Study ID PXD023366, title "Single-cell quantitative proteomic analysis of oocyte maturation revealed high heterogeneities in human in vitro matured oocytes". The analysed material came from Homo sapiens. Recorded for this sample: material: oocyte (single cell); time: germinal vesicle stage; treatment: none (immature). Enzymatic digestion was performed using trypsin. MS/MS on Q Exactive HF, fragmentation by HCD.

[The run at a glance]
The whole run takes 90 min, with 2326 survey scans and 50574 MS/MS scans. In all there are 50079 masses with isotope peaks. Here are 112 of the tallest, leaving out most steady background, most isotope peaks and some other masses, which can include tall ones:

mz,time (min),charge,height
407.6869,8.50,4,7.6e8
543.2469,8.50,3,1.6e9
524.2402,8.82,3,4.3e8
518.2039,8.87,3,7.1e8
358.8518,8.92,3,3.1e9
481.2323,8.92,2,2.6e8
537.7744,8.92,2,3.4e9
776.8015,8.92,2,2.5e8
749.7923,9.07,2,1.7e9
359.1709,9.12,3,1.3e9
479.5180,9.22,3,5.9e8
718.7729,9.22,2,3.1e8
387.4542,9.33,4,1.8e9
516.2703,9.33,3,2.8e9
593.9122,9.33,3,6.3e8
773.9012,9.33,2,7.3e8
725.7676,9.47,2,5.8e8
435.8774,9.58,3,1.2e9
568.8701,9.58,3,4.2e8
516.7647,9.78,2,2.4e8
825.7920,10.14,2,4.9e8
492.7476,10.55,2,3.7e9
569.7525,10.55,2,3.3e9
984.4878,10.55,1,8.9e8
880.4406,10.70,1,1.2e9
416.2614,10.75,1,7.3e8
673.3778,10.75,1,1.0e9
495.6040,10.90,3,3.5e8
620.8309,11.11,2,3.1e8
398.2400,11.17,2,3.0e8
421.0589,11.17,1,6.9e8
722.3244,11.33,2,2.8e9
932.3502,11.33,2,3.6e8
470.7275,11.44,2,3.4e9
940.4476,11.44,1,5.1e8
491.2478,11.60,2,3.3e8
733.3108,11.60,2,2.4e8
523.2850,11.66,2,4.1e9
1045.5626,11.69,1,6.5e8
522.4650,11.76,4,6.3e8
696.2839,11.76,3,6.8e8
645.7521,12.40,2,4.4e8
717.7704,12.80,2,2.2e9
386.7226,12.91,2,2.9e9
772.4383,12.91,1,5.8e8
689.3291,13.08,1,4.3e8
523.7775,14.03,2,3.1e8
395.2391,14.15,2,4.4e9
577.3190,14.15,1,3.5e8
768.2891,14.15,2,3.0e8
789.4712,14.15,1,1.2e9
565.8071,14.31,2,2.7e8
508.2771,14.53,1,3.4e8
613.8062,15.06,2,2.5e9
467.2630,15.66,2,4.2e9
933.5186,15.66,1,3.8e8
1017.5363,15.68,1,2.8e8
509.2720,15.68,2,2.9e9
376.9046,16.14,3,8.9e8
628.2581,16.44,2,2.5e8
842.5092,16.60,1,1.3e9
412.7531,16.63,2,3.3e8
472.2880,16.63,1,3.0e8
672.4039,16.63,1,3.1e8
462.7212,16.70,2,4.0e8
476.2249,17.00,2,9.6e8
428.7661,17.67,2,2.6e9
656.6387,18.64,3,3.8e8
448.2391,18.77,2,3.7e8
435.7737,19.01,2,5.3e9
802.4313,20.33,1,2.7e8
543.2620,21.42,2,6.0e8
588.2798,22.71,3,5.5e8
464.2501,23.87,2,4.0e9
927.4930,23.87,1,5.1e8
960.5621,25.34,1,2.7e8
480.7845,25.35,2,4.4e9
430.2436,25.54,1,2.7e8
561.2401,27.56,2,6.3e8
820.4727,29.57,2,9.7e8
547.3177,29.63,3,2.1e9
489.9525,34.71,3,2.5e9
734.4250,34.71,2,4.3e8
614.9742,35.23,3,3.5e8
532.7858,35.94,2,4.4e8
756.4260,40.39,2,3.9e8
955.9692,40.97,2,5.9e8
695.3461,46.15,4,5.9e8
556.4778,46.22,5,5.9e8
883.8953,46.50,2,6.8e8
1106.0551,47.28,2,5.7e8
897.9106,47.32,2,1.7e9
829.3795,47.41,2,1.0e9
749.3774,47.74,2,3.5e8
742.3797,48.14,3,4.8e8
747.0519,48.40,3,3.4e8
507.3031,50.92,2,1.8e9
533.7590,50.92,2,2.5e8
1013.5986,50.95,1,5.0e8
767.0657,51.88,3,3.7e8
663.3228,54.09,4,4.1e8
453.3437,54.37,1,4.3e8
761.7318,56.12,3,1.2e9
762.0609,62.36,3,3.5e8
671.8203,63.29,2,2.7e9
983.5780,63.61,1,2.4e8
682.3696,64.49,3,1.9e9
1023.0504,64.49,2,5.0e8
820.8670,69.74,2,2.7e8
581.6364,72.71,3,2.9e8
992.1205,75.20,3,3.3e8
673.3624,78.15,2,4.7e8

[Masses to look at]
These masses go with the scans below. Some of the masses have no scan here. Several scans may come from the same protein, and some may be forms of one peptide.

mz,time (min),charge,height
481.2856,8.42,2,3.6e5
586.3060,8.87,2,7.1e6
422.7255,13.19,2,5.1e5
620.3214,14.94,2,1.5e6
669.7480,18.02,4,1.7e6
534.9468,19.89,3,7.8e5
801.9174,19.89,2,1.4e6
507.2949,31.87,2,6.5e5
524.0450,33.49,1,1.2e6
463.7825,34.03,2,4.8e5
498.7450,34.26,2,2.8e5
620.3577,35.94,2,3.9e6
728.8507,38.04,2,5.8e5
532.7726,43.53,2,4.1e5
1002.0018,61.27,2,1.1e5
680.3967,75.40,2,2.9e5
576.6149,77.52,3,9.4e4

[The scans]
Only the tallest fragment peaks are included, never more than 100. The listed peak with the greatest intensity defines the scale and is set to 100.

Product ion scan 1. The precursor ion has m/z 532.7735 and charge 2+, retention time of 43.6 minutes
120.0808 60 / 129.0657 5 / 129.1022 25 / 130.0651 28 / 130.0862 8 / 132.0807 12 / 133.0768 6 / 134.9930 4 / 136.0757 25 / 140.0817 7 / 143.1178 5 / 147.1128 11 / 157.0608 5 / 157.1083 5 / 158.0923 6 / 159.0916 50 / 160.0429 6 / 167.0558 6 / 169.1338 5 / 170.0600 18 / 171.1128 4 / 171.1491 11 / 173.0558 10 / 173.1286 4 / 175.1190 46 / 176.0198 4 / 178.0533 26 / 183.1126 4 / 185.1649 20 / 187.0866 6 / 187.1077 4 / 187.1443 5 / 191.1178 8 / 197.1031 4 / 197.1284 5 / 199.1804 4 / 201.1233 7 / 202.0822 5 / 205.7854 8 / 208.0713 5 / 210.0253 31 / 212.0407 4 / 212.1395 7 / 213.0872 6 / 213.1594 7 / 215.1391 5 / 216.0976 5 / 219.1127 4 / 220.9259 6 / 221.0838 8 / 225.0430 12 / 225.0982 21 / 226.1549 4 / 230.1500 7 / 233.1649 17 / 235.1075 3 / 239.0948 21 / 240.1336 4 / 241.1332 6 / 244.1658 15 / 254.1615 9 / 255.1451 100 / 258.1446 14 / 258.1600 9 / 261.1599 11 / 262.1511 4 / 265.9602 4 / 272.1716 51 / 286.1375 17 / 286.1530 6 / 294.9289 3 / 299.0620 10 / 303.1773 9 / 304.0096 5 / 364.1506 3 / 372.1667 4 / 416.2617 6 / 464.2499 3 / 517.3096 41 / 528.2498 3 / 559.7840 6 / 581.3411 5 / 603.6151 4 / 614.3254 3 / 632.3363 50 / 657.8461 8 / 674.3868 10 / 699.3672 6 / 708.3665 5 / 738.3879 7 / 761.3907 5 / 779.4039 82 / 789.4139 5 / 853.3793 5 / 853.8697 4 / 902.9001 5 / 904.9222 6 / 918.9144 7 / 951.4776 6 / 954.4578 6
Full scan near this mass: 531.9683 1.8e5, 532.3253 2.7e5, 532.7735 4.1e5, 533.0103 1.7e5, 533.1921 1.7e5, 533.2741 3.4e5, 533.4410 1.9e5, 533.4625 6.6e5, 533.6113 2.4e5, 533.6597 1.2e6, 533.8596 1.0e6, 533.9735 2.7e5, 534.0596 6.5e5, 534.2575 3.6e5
Marked peaks: Imm-F 120.0808; y1-H2O 157.1083; y1-NH3 158.0923; b2 173.0558; y1 175.1190; a3 258.1446; b3 286.1375; y2-NH3 286.1530; y2 303.1773; int(FDT) 364.1506; y3 416.2617; y4 517.3096; y5-H2O 614.3254; y5 632.3363; y6-H2O 761.3907; y6 779.4039
Assignment: DGLFDTIQR
Conf.: 99%

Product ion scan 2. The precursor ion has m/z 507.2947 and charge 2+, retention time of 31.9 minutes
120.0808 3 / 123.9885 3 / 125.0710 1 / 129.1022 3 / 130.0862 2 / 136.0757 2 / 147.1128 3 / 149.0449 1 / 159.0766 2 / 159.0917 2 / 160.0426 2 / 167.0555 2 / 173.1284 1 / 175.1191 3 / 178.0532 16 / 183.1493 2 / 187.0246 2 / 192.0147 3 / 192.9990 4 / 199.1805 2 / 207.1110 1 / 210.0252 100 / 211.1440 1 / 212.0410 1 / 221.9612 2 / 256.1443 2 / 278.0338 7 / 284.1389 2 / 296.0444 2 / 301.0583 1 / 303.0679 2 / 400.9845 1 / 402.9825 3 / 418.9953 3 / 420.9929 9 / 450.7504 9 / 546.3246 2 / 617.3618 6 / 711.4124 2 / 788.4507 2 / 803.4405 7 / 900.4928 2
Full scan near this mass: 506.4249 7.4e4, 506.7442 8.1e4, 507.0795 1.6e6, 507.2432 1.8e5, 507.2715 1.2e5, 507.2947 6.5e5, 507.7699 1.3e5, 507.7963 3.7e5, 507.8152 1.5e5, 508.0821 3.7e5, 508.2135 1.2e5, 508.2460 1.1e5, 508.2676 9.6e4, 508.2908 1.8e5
Marked peaks: y1-H2O 129.1022; y1-NH3 130.0862; y1 147.1128; Imm-W 159.0917; a2 183.1493; b2 211.1440; y8^2+ 450.7504; y5 546.3246; y6 617.3618; y7 803.4405; y8 900.4928
Assignment: LPWAGQLTK
Conf.: 99%

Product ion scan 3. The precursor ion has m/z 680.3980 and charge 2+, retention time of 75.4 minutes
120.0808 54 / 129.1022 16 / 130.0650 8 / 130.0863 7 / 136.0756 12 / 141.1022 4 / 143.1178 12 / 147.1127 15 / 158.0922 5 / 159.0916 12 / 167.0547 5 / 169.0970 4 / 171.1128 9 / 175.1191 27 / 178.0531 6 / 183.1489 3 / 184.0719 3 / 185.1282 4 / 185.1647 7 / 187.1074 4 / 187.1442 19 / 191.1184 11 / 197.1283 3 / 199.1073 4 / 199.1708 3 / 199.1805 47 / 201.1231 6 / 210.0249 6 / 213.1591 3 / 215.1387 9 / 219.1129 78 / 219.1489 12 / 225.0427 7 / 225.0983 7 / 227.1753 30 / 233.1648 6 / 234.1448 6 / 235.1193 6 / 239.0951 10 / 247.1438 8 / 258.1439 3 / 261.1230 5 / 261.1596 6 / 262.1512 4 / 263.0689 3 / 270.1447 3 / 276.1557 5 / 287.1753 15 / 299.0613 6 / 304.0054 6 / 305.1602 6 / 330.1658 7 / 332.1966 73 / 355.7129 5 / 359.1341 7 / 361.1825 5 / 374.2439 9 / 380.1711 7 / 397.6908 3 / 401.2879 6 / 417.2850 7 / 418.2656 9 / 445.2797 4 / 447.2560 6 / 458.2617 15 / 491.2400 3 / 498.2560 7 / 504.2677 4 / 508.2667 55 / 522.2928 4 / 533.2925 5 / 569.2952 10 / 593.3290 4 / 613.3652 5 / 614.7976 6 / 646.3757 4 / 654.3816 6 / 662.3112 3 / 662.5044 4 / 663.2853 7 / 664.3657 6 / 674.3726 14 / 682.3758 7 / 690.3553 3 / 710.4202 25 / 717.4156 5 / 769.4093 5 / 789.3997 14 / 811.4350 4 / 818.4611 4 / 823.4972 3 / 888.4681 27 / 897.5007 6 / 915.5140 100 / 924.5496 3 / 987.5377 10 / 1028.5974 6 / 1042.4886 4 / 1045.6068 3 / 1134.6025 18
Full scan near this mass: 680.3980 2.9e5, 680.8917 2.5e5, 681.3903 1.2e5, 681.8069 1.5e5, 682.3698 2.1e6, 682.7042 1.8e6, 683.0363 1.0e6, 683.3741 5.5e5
Marked peaks: Imm-F 120.0808; y1-H2O 129.1022; y1-NH3 130.0863; y1 147.1127; a2 191.1184; b2 219.1129; y2 234.1448; int(PTA) 270.1447; b3 332.1966; a4 417.2850; y4 418.2656; b4 445.2797; y9^2+ 458.2617; int(PTALD) 498.2560; y5 533.2925; int(PTALDA) 569.2952; y6 646.3757; y7 717.4156; y8 818.4611; y9-H2O 897.5007; y9 915.5140; y10 1028.5974
Assignment: FALIPTALDALSK
Conf.: 85%
Other candidates: FALLPTALDALSK 10%

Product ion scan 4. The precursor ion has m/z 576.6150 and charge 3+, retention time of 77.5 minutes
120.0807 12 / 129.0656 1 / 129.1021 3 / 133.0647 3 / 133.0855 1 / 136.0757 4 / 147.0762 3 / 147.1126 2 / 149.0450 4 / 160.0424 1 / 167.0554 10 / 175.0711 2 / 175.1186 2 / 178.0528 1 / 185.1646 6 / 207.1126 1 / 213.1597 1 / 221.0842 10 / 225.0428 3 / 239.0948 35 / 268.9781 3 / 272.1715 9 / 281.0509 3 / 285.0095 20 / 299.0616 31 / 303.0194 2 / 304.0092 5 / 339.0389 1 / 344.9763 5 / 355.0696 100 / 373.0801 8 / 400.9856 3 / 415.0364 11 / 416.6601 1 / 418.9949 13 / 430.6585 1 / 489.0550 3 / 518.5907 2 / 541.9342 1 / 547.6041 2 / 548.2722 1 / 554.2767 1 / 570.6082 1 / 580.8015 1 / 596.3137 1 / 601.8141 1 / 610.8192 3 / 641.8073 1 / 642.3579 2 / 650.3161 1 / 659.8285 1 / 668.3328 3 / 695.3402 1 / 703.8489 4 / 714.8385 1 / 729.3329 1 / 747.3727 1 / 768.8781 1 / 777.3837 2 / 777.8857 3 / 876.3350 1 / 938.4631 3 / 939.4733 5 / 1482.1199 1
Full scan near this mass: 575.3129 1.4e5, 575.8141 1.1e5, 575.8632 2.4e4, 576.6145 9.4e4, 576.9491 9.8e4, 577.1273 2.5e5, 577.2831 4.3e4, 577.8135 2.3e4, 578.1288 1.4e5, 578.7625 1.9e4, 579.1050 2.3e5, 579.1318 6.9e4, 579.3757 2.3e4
Marked peaks: Imm-F 120.0807; a2 147.0762; b2 175.0711; y1 175.1186; y2 272.1715; y13^3+ 518.5907; y14^3+ 547.6041; y9^2+ 554.2767; precursor-H2O^3+ 570.6082; y10-H2O^2+ 601.8141; y10^2+ 610.8192; y11^2+ 668.3328; y12-NH3^2+ 695.3402; y12^2+ 703.8489; y13-NH3^2+ 768.8781; y13^2+ 777.3837; y13^2+ isotope 777.8857
Assignment: SSFADISNLLQIEPR, carrying a calcium ion in place of two protons (+37.947 Da) at an undetermined site
Conf.: 40%
Other candidates: something else 60%

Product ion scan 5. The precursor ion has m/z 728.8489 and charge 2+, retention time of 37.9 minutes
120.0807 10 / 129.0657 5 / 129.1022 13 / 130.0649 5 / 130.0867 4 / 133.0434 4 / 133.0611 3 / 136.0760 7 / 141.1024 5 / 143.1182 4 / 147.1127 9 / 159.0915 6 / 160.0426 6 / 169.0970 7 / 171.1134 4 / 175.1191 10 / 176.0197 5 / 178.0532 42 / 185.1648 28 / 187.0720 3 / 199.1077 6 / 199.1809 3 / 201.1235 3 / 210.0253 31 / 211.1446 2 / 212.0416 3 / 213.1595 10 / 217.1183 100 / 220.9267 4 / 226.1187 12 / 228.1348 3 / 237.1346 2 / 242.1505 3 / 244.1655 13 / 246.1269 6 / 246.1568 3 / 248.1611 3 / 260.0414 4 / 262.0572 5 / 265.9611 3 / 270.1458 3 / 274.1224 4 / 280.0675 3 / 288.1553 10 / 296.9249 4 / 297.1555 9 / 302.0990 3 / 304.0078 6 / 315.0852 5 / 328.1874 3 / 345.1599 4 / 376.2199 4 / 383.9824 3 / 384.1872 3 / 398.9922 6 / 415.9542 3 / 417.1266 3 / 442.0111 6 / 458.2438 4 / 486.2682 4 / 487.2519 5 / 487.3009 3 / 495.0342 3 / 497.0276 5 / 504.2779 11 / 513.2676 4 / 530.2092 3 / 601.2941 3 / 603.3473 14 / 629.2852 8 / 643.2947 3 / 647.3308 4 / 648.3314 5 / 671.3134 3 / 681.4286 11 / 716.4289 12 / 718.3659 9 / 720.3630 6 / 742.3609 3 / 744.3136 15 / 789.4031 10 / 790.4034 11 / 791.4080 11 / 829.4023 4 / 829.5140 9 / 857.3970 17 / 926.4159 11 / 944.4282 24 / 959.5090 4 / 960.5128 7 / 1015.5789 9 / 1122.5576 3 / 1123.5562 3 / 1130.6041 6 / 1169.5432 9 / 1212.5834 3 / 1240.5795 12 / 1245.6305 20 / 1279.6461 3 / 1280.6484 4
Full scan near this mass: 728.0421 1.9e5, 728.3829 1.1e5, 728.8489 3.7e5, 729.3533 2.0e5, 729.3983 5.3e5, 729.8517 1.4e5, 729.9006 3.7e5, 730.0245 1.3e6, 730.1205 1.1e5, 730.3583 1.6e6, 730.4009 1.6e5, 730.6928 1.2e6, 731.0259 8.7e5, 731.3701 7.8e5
Marked peaks: Imm-F 120.0807; a1 133.0434; y2-H2O 199.1077; y2 217.1183; a2 246.1269; y3-H2O 270.1458; b2 274.1224; y3 288.1553; int(PQA) 297.1555; b3 345.1599; int(SPQA) 384.1872; y5 513.2676; a5 601.2941; b5 629.2852; b6 744.3136; a7 829.4023; b7 857.3970; b8-H2O 926.4159; b8 944.4282; b10 1169.5432; a11 1212.5834; b11 1240.5795
Assignment: C[Carbamidomethyl]LAFHDISPQAPT
Conf.: 99%

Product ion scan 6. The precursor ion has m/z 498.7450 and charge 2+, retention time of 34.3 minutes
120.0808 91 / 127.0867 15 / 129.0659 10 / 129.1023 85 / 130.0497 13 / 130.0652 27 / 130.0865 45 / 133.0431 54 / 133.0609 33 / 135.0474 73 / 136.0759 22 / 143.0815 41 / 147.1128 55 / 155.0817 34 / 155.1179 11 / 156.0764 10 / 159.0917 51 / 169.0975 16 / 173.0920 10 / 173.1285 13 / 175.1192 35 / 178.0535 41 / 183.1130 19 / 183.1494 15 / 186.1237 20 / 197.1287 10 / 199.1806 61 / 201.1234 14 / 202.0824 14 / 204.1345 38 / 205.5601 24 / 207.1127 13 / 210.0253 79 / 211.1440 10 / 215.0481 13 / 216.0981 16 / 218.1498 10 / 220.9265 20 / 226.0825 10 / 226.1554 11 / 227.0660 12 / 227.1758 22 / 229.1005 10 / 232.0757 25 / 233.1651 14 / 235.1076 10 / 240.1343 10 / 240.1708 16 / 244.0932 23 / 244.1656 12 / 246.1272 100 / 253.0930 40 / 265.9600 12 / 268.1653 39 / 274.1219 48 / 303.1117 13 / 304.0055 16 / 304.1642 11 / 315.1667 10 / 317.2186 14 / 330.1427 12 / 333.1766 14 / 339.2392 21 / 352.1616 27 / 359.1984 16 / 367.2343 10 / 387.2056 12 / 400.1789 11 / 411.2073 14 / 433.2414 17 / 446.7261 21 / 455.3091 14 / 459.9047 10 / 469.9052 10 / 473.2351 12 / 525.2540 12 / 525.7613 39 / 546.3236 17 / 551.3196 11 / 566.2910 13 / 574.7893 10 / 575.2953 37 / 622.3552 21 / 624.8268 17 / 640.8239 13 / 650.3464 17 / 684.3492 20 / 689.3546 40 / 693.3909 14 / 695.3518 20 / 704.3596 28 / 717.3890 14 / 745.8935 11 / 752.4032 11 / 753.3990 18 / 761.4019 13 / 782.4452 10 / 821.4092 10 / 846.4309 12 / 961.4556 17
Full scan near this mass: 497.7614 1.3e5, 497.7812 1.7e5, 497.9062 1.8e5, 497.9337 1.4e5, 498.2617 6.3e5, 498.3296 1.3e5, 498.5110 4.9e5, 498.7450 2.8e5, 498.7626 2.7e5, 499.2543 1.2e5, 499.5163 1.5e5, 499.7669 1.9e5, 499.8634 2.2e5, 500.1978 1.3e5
Marked peaks: Imm-F 120.0808; y1-H2O 129.1023; y1-NH3 130.0865; y1 147.1128; y2-H2O 186.1237; y2 204.1345; a2 216.0981; b2-H2O 226.0825; b2-NH3 227.0660; b2 244.0932; y3 317.2186; y5 551.3196; y6 622.3552; y7 753.3990
Assignment: DQMASFLGK
Conf.: 99%

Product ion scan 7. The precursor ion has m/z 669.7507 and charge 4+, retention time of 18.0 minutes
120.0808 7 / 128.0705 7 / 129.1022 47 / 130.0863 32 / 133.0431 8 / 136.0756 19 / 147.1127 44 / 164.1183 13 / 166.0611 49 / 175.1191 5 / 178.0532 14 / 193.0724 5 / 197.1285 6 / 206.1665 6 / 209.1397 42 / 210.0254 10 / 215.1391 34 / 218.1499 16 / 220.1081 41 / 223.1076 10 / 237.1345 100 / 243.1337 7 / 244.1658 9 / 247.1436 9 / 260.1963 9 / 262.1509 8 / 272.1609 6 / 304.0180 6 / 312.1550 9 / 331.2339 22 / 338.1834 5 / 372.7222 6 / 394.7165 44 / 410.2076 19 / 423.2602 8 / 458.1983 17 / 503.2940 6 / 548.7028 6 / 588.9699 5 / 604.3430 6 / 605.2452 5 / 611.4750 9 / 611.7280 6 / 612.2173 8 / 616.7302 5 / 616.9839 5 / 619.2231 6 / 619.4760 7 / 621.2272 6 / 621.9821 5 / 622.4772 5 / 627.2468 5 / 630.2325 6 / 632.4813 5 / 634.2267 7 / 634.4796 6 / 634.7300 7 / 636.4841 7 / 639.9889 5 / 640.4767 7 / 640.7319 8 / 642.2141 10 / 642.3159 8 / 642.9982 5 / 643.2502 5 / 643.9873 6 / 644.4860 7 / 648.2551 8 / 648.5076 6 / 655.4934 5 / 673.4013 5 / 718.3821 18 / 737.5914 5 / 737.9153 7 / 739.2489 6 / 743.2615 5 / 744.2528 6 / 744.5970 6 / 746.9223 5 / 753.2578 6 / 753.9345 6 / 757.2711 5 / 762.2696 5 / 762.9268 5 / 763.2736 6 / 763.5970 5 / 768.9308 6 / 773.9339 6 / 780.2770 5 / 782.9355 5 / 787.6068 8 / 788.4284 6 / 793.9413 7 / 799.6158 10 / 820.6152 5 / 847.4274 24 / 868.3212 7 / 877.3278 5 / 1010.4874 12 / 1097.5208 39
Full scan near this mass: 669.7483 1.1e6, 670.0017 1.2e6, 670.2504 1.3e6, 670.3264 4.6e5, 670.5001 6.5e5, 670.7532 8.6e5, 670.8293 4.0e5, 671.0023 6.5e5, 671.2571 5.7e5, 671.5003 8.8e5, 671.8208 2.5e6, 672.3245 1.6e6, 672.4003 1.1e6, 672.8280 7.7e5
Marked peaks: -
Assignment: not identified
Several fragments fit a peptide of similar m/z: EISYENTQISR, charge 2, m/z 670.33; its peaks: y1 175.1191; b2 243.1337; y2 262.1509; y4 503.2940; y5 604.3430; y6 718.3821; y7 847.4274; y8 1010.4874; y9 1097.5208

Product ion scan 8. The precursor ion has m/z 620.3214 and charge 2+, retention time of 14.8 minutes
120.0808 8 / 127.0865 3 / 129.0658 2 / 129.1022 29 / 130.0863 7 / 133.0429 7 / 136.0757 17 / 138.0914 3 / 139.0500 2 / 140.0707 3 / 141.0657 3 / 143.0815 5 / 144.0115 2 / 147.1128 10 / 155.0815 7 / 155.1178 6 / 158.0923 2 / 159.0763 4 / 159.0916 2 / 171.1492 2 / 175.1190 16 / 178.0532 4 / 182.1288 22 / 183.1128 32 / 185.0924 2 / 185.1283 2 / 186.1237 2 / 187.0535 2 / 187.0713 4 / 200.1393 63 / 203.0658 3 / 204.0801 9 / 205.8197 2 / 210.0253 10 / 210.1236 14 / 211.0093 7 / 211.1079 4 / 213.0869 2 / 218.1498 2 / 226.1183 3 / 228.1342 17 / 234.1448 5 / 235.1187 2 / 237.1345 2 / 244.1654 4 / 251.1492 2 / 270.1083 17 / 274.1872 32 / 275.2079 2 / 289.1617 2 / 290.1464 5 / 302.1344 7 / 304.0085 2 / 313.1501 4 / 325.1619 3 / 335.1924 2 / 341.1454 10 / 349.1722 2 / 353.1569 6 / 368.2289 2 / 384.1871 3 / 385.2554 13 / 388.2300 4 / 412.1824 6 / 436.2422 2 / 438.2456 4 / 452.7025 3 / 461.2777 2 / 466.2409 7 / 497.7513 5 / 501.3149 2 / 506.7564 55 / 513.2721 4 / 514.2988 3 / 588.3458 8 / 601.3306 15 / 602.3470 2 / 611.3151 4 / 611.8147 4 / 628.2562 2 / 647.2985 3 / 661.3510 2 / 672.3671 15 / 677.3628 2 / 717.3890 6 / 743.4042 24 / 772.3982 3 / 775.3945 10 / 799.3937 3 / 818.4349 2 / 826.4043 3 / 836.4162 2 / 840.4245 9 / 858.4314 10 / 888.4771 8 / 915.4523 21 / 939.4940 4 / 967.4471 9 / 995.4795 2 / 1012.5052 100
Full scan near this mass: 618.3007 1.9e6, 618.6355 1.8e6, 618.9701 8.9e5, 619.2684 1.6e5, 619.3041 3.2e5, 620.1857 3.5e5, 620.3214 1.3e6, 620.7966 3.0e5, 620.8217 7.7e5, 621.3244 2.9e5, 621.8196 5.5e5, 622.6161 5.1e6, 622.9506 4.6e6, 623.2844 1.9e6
Marked peaks: int(PG-CO) 127.0865; int(AS-H2O) 141.0657; int(AA) 143.0815; int(PG) 155.0815; y1-NH3 158.0923; int(AS) 159.0763; y1 175.1190; int(DA) 187.0713; a2 200.1393; b2-H2O 210.1236; b2-NH3 211.1079; b2 228.1342; int(PGD) 270.1083; int(PGDA) 341.1454; y3-NH3 368.2289; y3 385.2554; int(PGDAA) 412.1824; y10-H2O^2+ 497.7513; y10^2+ 506.7564; y4 514.2988; y5 601.3306; precursor-H2O^2+ 611.3151; precursor-H2O^2+ isotope 611.8147; y6 672.3671; y7 743.4042; y8-H2O 840.4245; y8 858.4314; y9 915.4523; y10-NH3 995.4795; y10 1012.5052
Assignment: QVPGDAASEPLR
Conf.: 99%

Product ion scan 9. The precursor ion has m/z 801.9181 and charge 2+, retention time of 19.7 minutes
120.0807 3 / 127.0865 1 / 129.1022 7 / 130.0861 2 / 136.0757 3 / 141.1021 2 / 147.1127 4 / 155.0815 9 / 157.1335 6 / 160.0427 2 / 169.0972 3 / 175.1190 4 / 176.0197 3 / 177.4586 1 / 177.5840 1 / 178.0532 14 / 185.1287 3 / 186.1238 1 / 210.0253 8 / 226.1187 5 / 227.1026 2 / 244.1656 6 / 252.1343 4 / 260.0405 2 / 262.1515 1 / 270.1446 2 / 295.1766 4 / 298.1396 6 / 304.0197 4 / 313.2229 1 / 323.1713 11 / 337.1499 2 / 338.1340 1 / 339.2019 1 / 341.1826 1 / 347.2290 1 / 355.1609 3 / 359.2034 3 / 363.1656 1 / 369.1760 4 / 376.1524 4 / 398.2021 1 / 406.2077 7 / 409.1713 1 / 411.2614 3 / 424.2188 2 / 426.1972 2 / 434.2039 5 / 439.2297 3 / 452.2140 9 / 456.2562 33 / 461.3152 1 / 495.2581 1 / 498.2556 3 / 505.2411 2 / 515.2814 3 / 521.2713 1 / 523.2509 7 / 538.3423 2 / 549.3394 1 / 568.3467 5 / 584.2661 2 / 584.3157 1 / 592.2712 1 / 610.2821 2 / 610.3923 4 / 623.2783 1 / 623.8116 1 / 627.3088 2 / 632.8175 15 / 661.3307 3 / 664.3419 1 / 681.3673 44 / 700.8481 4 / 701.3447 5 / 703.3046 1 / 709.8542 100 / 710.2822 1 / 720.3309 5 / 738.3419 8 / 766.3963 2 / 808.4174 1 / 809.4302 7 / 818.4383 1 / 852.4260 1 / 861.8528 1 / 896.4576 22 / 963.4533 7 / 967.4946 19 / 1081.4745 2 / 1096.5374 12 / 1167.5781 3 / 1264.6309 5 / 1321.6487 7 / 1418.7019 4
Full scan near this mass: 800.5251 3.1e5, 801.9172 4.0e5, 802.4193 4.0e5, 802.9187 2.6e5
Marked peaks: int(PG-CO) 127.0865; int(PA-CO) 141.1021; int(PG) 155.0815; a2 157.1335; int(PA) 169.0972; y1 175.1190; b2 185.1287; int(QP) 226.1187; int(PGP) 252.1343; y2 262.1515; int(PAE) 298.1396; int(PQP) 323.1713; b4 339.2019; int(GPAE) 355.1609; y3 359.2034; int(PAEA) 369.1760; y4-NH3 439.2297; int(PGPAE) 452.2140; y4 456.2562; int(PGPAEA) 523.2509; int(PAEASQ) 584.2661; y5 584.3157; y12-H2O^2+ 623.8116; y12^2+ 632.8175; y13^2+ 661.3307; y6-NH3 664.3419; y6 681.3673; y14-H2O^2+ 700.8481; y14-NH3^2+ 701.3447; y14^2+ 709.8542; y15^2+ 766.3963; y7 809.4302; y8 896.4576; y9 967.4946; y10 1096.5374; y11 1167.5781; y12 1264.6309; y13 1321.6487; y14 1418.7019
Assignment: ALPGPAEASQPQPPSR
Conf.: 99%

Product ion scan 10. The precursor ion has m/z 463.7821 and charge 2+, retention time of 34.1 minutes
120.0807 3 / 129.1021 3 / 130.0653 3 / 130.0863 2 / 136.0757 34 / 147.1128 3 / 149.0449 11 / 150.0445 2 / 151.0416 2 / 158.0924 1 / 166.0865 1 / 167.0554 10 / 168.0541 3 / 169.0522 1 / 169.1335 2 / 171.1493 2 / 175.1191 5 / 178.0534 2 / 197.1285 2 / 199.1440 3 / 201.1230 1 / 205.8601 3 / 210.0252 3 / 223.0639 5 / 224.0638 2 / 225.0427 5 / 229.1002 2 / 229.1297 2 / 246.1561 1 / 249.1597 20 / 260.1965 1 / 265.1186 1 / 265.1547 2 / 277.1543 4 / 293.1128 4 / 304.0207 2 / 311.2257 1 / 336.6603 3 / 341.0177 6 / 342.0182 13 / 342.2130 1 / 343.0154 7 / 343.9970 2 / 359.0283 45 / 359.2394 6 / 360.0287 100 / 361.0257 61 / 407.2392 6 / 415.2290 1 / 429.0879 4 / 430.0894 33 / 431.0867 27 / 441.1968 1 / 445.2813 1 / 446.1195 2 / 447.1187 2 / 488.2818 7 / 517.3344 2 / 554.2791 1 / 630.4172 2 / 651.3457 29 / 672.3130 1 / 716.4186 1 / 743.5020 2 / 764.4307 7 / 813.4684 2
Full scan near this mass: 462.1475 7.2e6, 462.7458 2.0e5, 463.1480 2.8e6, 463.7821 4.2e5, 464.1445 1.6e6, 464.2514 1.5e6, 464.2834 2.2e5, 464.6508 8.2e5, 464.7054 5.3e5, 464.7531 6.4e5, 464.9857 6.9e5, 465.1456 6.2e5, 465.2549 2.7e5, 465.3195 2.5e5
Marked peaks: y1-H2O 129.1021; y1-NH3 130.0863; y1 147.1128; y2 260.1965; y7^2+ 407.2392; b5 554.2791; y6 716.4186; y7 813.4684
Assignment: LPEDVLLK
Conf.: 90%
Likely co-fragmented peptide: YLYEIAR, charge 2, m/z 464.25; its peaks: y1 175.1191; y2 246.1561; b2 277.1543; y3 359.2394; y4 488.2818; y5 651.3457; y6 764.4307

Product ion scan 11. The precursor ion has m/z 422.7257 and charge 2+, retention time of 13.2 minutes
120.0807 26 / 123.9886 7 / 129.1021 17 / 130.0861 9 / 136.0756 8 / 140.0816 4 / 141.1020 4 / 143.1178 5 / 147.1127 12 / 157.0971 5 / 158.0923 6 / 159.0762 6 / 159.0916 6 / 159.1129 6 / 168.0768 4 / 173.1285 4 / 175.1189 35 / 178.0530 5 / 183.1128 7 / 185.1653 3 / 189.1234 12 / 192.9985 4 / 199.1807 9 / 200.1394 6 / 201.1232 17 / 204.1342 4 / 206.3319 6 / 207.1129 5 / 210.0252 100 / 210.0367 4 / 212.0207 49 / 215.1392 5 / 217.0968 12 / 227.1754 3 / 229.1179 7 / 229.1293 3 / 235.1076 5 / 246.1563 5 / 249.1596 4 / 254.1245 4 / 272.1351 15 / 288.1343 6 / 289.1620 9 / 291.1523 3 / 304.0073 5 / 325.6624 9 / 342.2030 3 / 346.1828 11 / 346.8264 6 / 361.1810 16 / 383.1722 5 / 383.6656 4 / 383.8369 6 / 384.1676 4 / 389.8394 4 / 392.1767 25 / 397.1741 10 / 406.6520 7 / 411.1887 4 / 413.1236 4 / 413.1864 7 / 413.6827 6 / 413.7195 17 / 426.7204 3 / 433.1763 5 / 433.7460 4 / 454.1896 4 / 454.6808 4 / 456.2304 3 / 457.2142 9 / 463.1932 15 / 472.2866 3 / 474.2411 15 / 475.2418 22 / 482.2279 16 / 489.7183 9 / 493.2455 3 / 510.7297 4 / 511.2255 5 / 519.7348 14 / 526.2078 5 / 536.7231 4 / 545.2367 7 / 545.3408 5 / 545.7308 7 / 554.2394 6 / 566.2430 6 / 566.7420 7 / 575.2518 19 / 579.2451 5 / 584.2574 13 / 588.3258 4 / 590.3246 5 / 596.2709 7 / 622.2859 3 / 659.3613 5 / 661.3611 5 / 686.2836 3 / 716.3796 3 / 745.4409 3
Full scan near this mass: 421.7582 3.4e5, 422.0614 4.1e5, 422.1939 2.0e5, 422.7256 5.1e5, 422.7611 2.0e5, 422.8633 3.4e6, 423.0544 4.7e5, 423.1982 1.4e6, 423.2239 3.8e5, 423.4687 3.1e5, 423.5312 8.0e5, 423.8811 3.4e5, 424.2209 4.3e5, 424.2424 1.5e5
Marked peaks: a2 158.0923; Imm-W 159.0916; b2-H2O 168.0768; y1 175.1189; a3 229.1293; y2-NH3 272.1351; y2 289.1620; precursor-H2O^2+ 413.7195; y3 475.2418; y4 588.3258; y5 659.3613; y6 716.3796
Assignment: QGALWNR
Conf.: 90%

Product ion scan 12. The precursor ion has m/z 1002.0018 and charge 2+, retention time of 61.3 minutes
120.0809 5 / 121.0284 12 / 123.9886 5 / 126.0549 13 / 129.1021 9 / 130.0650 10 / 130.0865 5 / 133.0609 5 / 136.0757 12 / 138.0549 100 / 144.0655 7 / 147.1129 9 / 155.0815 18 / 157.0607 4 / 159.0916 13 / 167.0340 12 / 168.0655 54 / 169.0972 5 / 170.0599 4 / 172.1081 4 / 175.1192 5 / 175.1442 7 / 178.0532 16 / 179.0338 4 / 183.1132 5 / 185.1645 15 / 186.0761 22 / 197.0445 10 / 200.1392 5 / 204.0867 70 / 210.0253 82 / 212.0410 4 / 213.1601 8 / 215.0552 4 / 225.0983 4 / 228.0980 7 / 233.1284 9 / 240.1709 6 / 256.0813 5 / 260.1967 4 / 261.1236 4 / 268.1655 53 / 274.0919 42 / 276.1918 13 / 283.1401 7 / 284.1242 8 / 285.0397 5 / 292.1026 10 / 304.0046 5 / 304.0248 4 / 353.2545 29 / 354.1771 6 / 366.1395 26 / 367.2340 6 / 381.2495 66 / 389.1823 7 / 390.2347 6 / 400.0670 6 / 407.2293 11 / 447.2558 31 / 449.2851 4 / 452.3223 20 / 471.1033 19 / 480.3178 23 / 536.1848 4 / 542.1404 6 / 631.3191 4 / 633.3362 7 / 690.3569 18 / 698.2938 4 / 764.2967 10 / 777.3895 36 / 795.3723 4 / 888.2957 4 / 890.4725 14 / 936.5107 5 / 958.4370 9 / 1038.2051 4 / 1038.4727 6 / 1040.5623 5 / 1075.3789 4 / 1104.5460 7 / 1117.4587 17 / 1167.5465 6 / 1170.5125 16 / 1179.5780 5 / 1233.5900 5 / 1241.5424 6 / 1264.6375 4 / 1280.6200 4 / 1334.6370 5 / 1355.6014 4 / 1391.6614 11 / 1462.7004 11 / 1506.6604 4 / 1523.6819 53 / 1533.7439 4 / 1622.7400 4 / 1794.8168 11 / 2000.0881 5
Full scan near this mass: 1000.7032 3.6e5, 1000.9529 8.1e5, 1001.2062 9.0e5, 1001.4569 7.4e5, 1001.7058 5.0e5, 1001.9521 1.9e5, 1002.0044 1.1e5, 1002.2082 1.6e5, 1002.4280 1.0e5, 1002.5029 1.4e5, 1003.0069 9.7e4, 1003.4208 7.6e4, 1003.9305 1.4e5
Marked peaks: y1-H2O 129.1021; y1-NH3 130.0865; Imm-Y 136.0757; y1 147.1129; b2 155.0815; a3 240.1709; b3 268.1655; int(PAN) 283.1401; int(APD) 284.1242; a4 353.2545; int(PANA) 354.1771; b4 381.2495; y3 407.2293; a5 452.3223; b5 480.3178; int(PDYC[Carbamidomethyl]) 536.1848; int(PDYC[Carbamidomethyl]ID) 764.2967; y6 795.3723; y7 958.4370; y9 1170.5125; y10 1241.5424; y11 1355.6014; y13-NH3 1506.6604; y13 1523.6819; y14 1622.7400
Assignment: PGLLVPANAPDYC[Carbamidomethyl]IDPYK
Conf.: 99%

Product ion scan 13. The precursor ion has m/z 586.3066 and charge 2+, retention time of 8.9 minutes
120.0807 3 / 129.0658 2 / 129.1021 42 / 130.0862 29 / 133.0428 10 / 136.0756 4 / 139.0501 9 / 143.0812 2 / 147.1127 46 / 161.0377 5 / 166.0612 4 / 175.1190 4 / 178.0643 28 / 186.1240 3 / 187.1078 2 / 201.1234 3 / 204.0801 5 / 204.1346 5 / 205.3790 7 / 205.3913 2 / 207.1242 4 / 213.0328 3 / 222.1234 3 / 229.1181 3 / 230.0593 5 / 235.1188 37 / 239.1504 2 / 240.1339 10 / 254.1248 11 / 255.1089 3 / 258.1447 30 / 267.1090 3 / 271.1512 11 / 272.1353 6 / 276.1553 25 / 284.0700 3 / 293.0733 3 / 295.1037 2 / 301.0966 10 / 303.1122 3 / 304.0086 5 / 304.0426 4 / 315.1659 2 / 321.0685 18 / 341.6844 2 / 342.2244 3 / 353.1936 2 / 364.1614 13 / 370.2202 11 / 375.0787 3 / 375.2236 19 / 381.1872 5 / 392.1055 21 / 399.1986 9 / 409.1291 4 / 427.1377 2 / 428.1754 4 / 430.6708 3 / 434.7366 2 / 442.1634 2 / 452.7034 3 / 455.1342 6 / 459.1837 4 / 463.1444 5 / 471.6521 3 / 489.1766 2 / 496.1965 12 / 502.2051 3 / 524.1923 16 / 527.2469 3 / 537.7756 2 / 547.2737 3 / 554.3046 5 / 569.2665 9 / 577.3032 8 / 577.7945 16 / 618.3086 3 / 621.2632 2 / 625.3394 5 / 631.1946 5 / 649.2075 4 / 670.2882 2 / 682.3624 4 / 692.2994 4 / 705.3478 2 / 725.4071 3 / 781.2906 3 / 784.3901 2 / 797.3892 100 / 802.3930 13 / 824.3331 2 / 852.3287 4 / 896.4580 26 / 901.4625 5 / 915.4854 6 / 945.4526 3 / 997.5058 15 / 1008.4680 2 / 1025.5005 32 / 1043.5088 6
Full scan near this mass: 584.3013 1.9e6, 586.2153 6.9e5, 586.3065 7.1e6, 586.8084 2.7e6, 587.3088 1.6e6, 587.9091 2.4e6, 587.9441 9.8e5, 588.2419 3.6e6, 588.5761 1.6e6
Marked peaks: int(AG) 129.0658; y1-H2O 129.1021; y1-NH3 130.0862; y1 147.1127; int(VE-CO) 201.1234; int(VE) 229.1181; b2-NH3 254.1248; y2-H2O 258.1447; b2 271.1512; y2 276.1553; b7^2+ 341.6844; a3 342.2244; b3-NH3 353.1936; b3 370.2202; y3 375.2236; b8^2+ 399.1986; int(PSAGD) 428.1754; int(PSAGDV) 527.2469; y5 547.2737; b5 554.3046; precursor-H2O^2+ 577.3032; precursor-NH3^2+ 577.7945; y6 618.3086; b6 625.3394; b7 682.3624; y7 705.3478; y8-H2O 784.3901; b8 797.3892; y8 802.3930; b9 896.4580; y9 901.4625; a10 997.5058; b10-NH3 1008.4680; b10 1025.5005
Assignment: NRVPSAGDVEK
Conf.: 99%

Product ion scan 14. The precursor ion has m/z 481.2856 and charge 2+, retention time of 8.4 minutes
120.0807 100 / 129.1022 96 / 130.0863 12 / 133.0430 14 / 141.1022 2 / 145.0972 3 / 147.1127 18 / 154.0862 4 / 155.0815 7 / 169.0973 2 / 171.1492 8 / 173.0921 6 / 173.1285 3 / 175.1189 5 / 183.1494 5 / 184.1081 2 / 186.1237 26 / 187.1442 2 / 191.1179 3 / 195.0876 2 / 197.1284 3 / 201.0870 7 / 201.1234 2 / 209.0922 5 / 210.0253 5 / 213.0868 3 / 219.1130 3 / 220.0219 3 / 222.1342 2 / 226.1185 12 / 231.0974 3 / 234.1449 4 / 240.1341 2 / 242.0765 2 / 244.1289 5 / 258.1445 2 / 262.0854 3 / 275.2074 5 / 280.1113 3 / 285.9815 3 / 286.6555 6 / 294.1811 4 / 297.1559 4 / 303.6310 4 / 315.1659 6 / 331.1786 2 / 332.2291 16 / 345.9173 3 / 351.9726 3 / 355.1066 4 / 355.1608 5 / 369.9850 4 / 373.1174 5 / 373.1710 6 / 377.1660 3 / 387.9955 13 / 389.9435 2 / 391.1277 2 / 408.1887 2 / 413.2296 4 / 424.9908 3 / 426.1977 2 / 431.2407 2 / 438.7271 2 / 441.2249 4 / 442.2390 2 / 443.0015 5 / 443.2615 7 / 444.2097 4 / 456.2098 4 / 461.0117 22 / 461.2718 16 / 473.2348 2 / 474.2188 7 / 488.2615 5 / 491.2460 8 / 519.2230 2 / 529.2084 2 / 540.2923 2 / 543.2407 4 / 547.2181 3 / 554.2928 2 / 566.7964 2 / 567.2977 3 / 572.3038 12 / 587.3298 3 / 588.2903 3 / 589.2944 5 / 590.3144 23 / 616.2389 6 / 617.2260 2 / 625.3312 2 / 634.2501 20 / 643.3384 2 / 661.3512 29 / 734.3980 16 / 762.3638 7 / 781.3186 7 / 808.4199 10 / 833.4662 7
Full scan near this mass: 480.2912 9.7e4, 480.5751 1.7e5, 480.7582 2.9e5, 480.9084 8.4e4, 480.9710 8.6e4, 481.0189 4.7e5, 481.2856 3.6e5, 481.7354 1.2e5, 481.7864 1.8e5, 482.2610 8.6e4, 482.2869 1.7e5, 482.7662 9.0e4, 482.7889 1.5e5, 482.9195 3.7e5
Marked peaks: Imm-F 120.0807; y1-H2O 129.1022; y1-NH3 130.0863; y1 147.1127; y2 294.1811; y3-H2O 413.2296; y3 431.2407; int(FVGH) 441.2249; y4 488.2615; y5 587.3298; y6 734.3980; y7 833.4662
Assignment: KVFVGHFK
Conf.: 99%

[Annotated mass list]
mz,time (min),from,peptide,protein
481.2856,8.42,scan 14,KVFVGHFK,PABPC1L
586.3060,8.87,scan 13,NRVPSAGDVEK,TOMM34
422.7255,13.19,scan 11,QGALWNR,LMAN2L
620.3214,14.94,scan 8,QVPGDAASEPLR,ZAR1L
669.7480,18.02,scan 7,unknown,-
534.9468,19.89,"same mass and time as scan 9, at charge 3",ALPGPAEASQPQPPSR,ZAR1L
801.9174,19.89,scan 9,ALPGPAEASQPQPPSR,ZAR1L
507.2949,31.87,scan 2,LPWAGQLTK,PBXIP1
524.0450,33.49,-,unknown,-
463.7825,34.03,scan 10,LPEDVLLK,RABGGTA
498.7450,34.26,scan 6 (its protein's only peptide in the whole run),DQMASFLGK,SLC25A25 (rests on one peptide)
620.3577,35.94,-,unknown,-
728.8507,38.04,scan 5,C[Carbamidomethyl]LAFHDISPQAPT,HINT1
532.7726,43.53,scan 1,DGLFDTIQR,USP9X (or a close relative)
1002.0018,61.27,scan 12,PGLLVPANAPDYC[Carbamidomethyl]IDPYK,ZAR1L
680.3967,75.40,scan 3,FALIPTALDALSK,USP9X (or a close relative)
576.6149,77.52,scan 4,"SSFADISNLLQIEPR, carrying a calcium ion in place of two protons (+37.947 Da) at an undetermined site (only a guess)","TOMM34, if the peptide is right"

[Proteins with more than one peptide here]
- Scans 1 and 3: 2 peptides of Ubiquitin carboxyl-terminal hydrolase 9X (USP9X, Q93008). These scans cover residues 1296-1308 and 2367-2375 of its 2554 residues. Each could also come from a close relative.
- Scans 8, 9 and 12: 3 peptides of Protein ZAR1-like (ZAR1L, A6NP61). These scans cover residues 47-64, 156-171 and 202-213 of its 321 residues.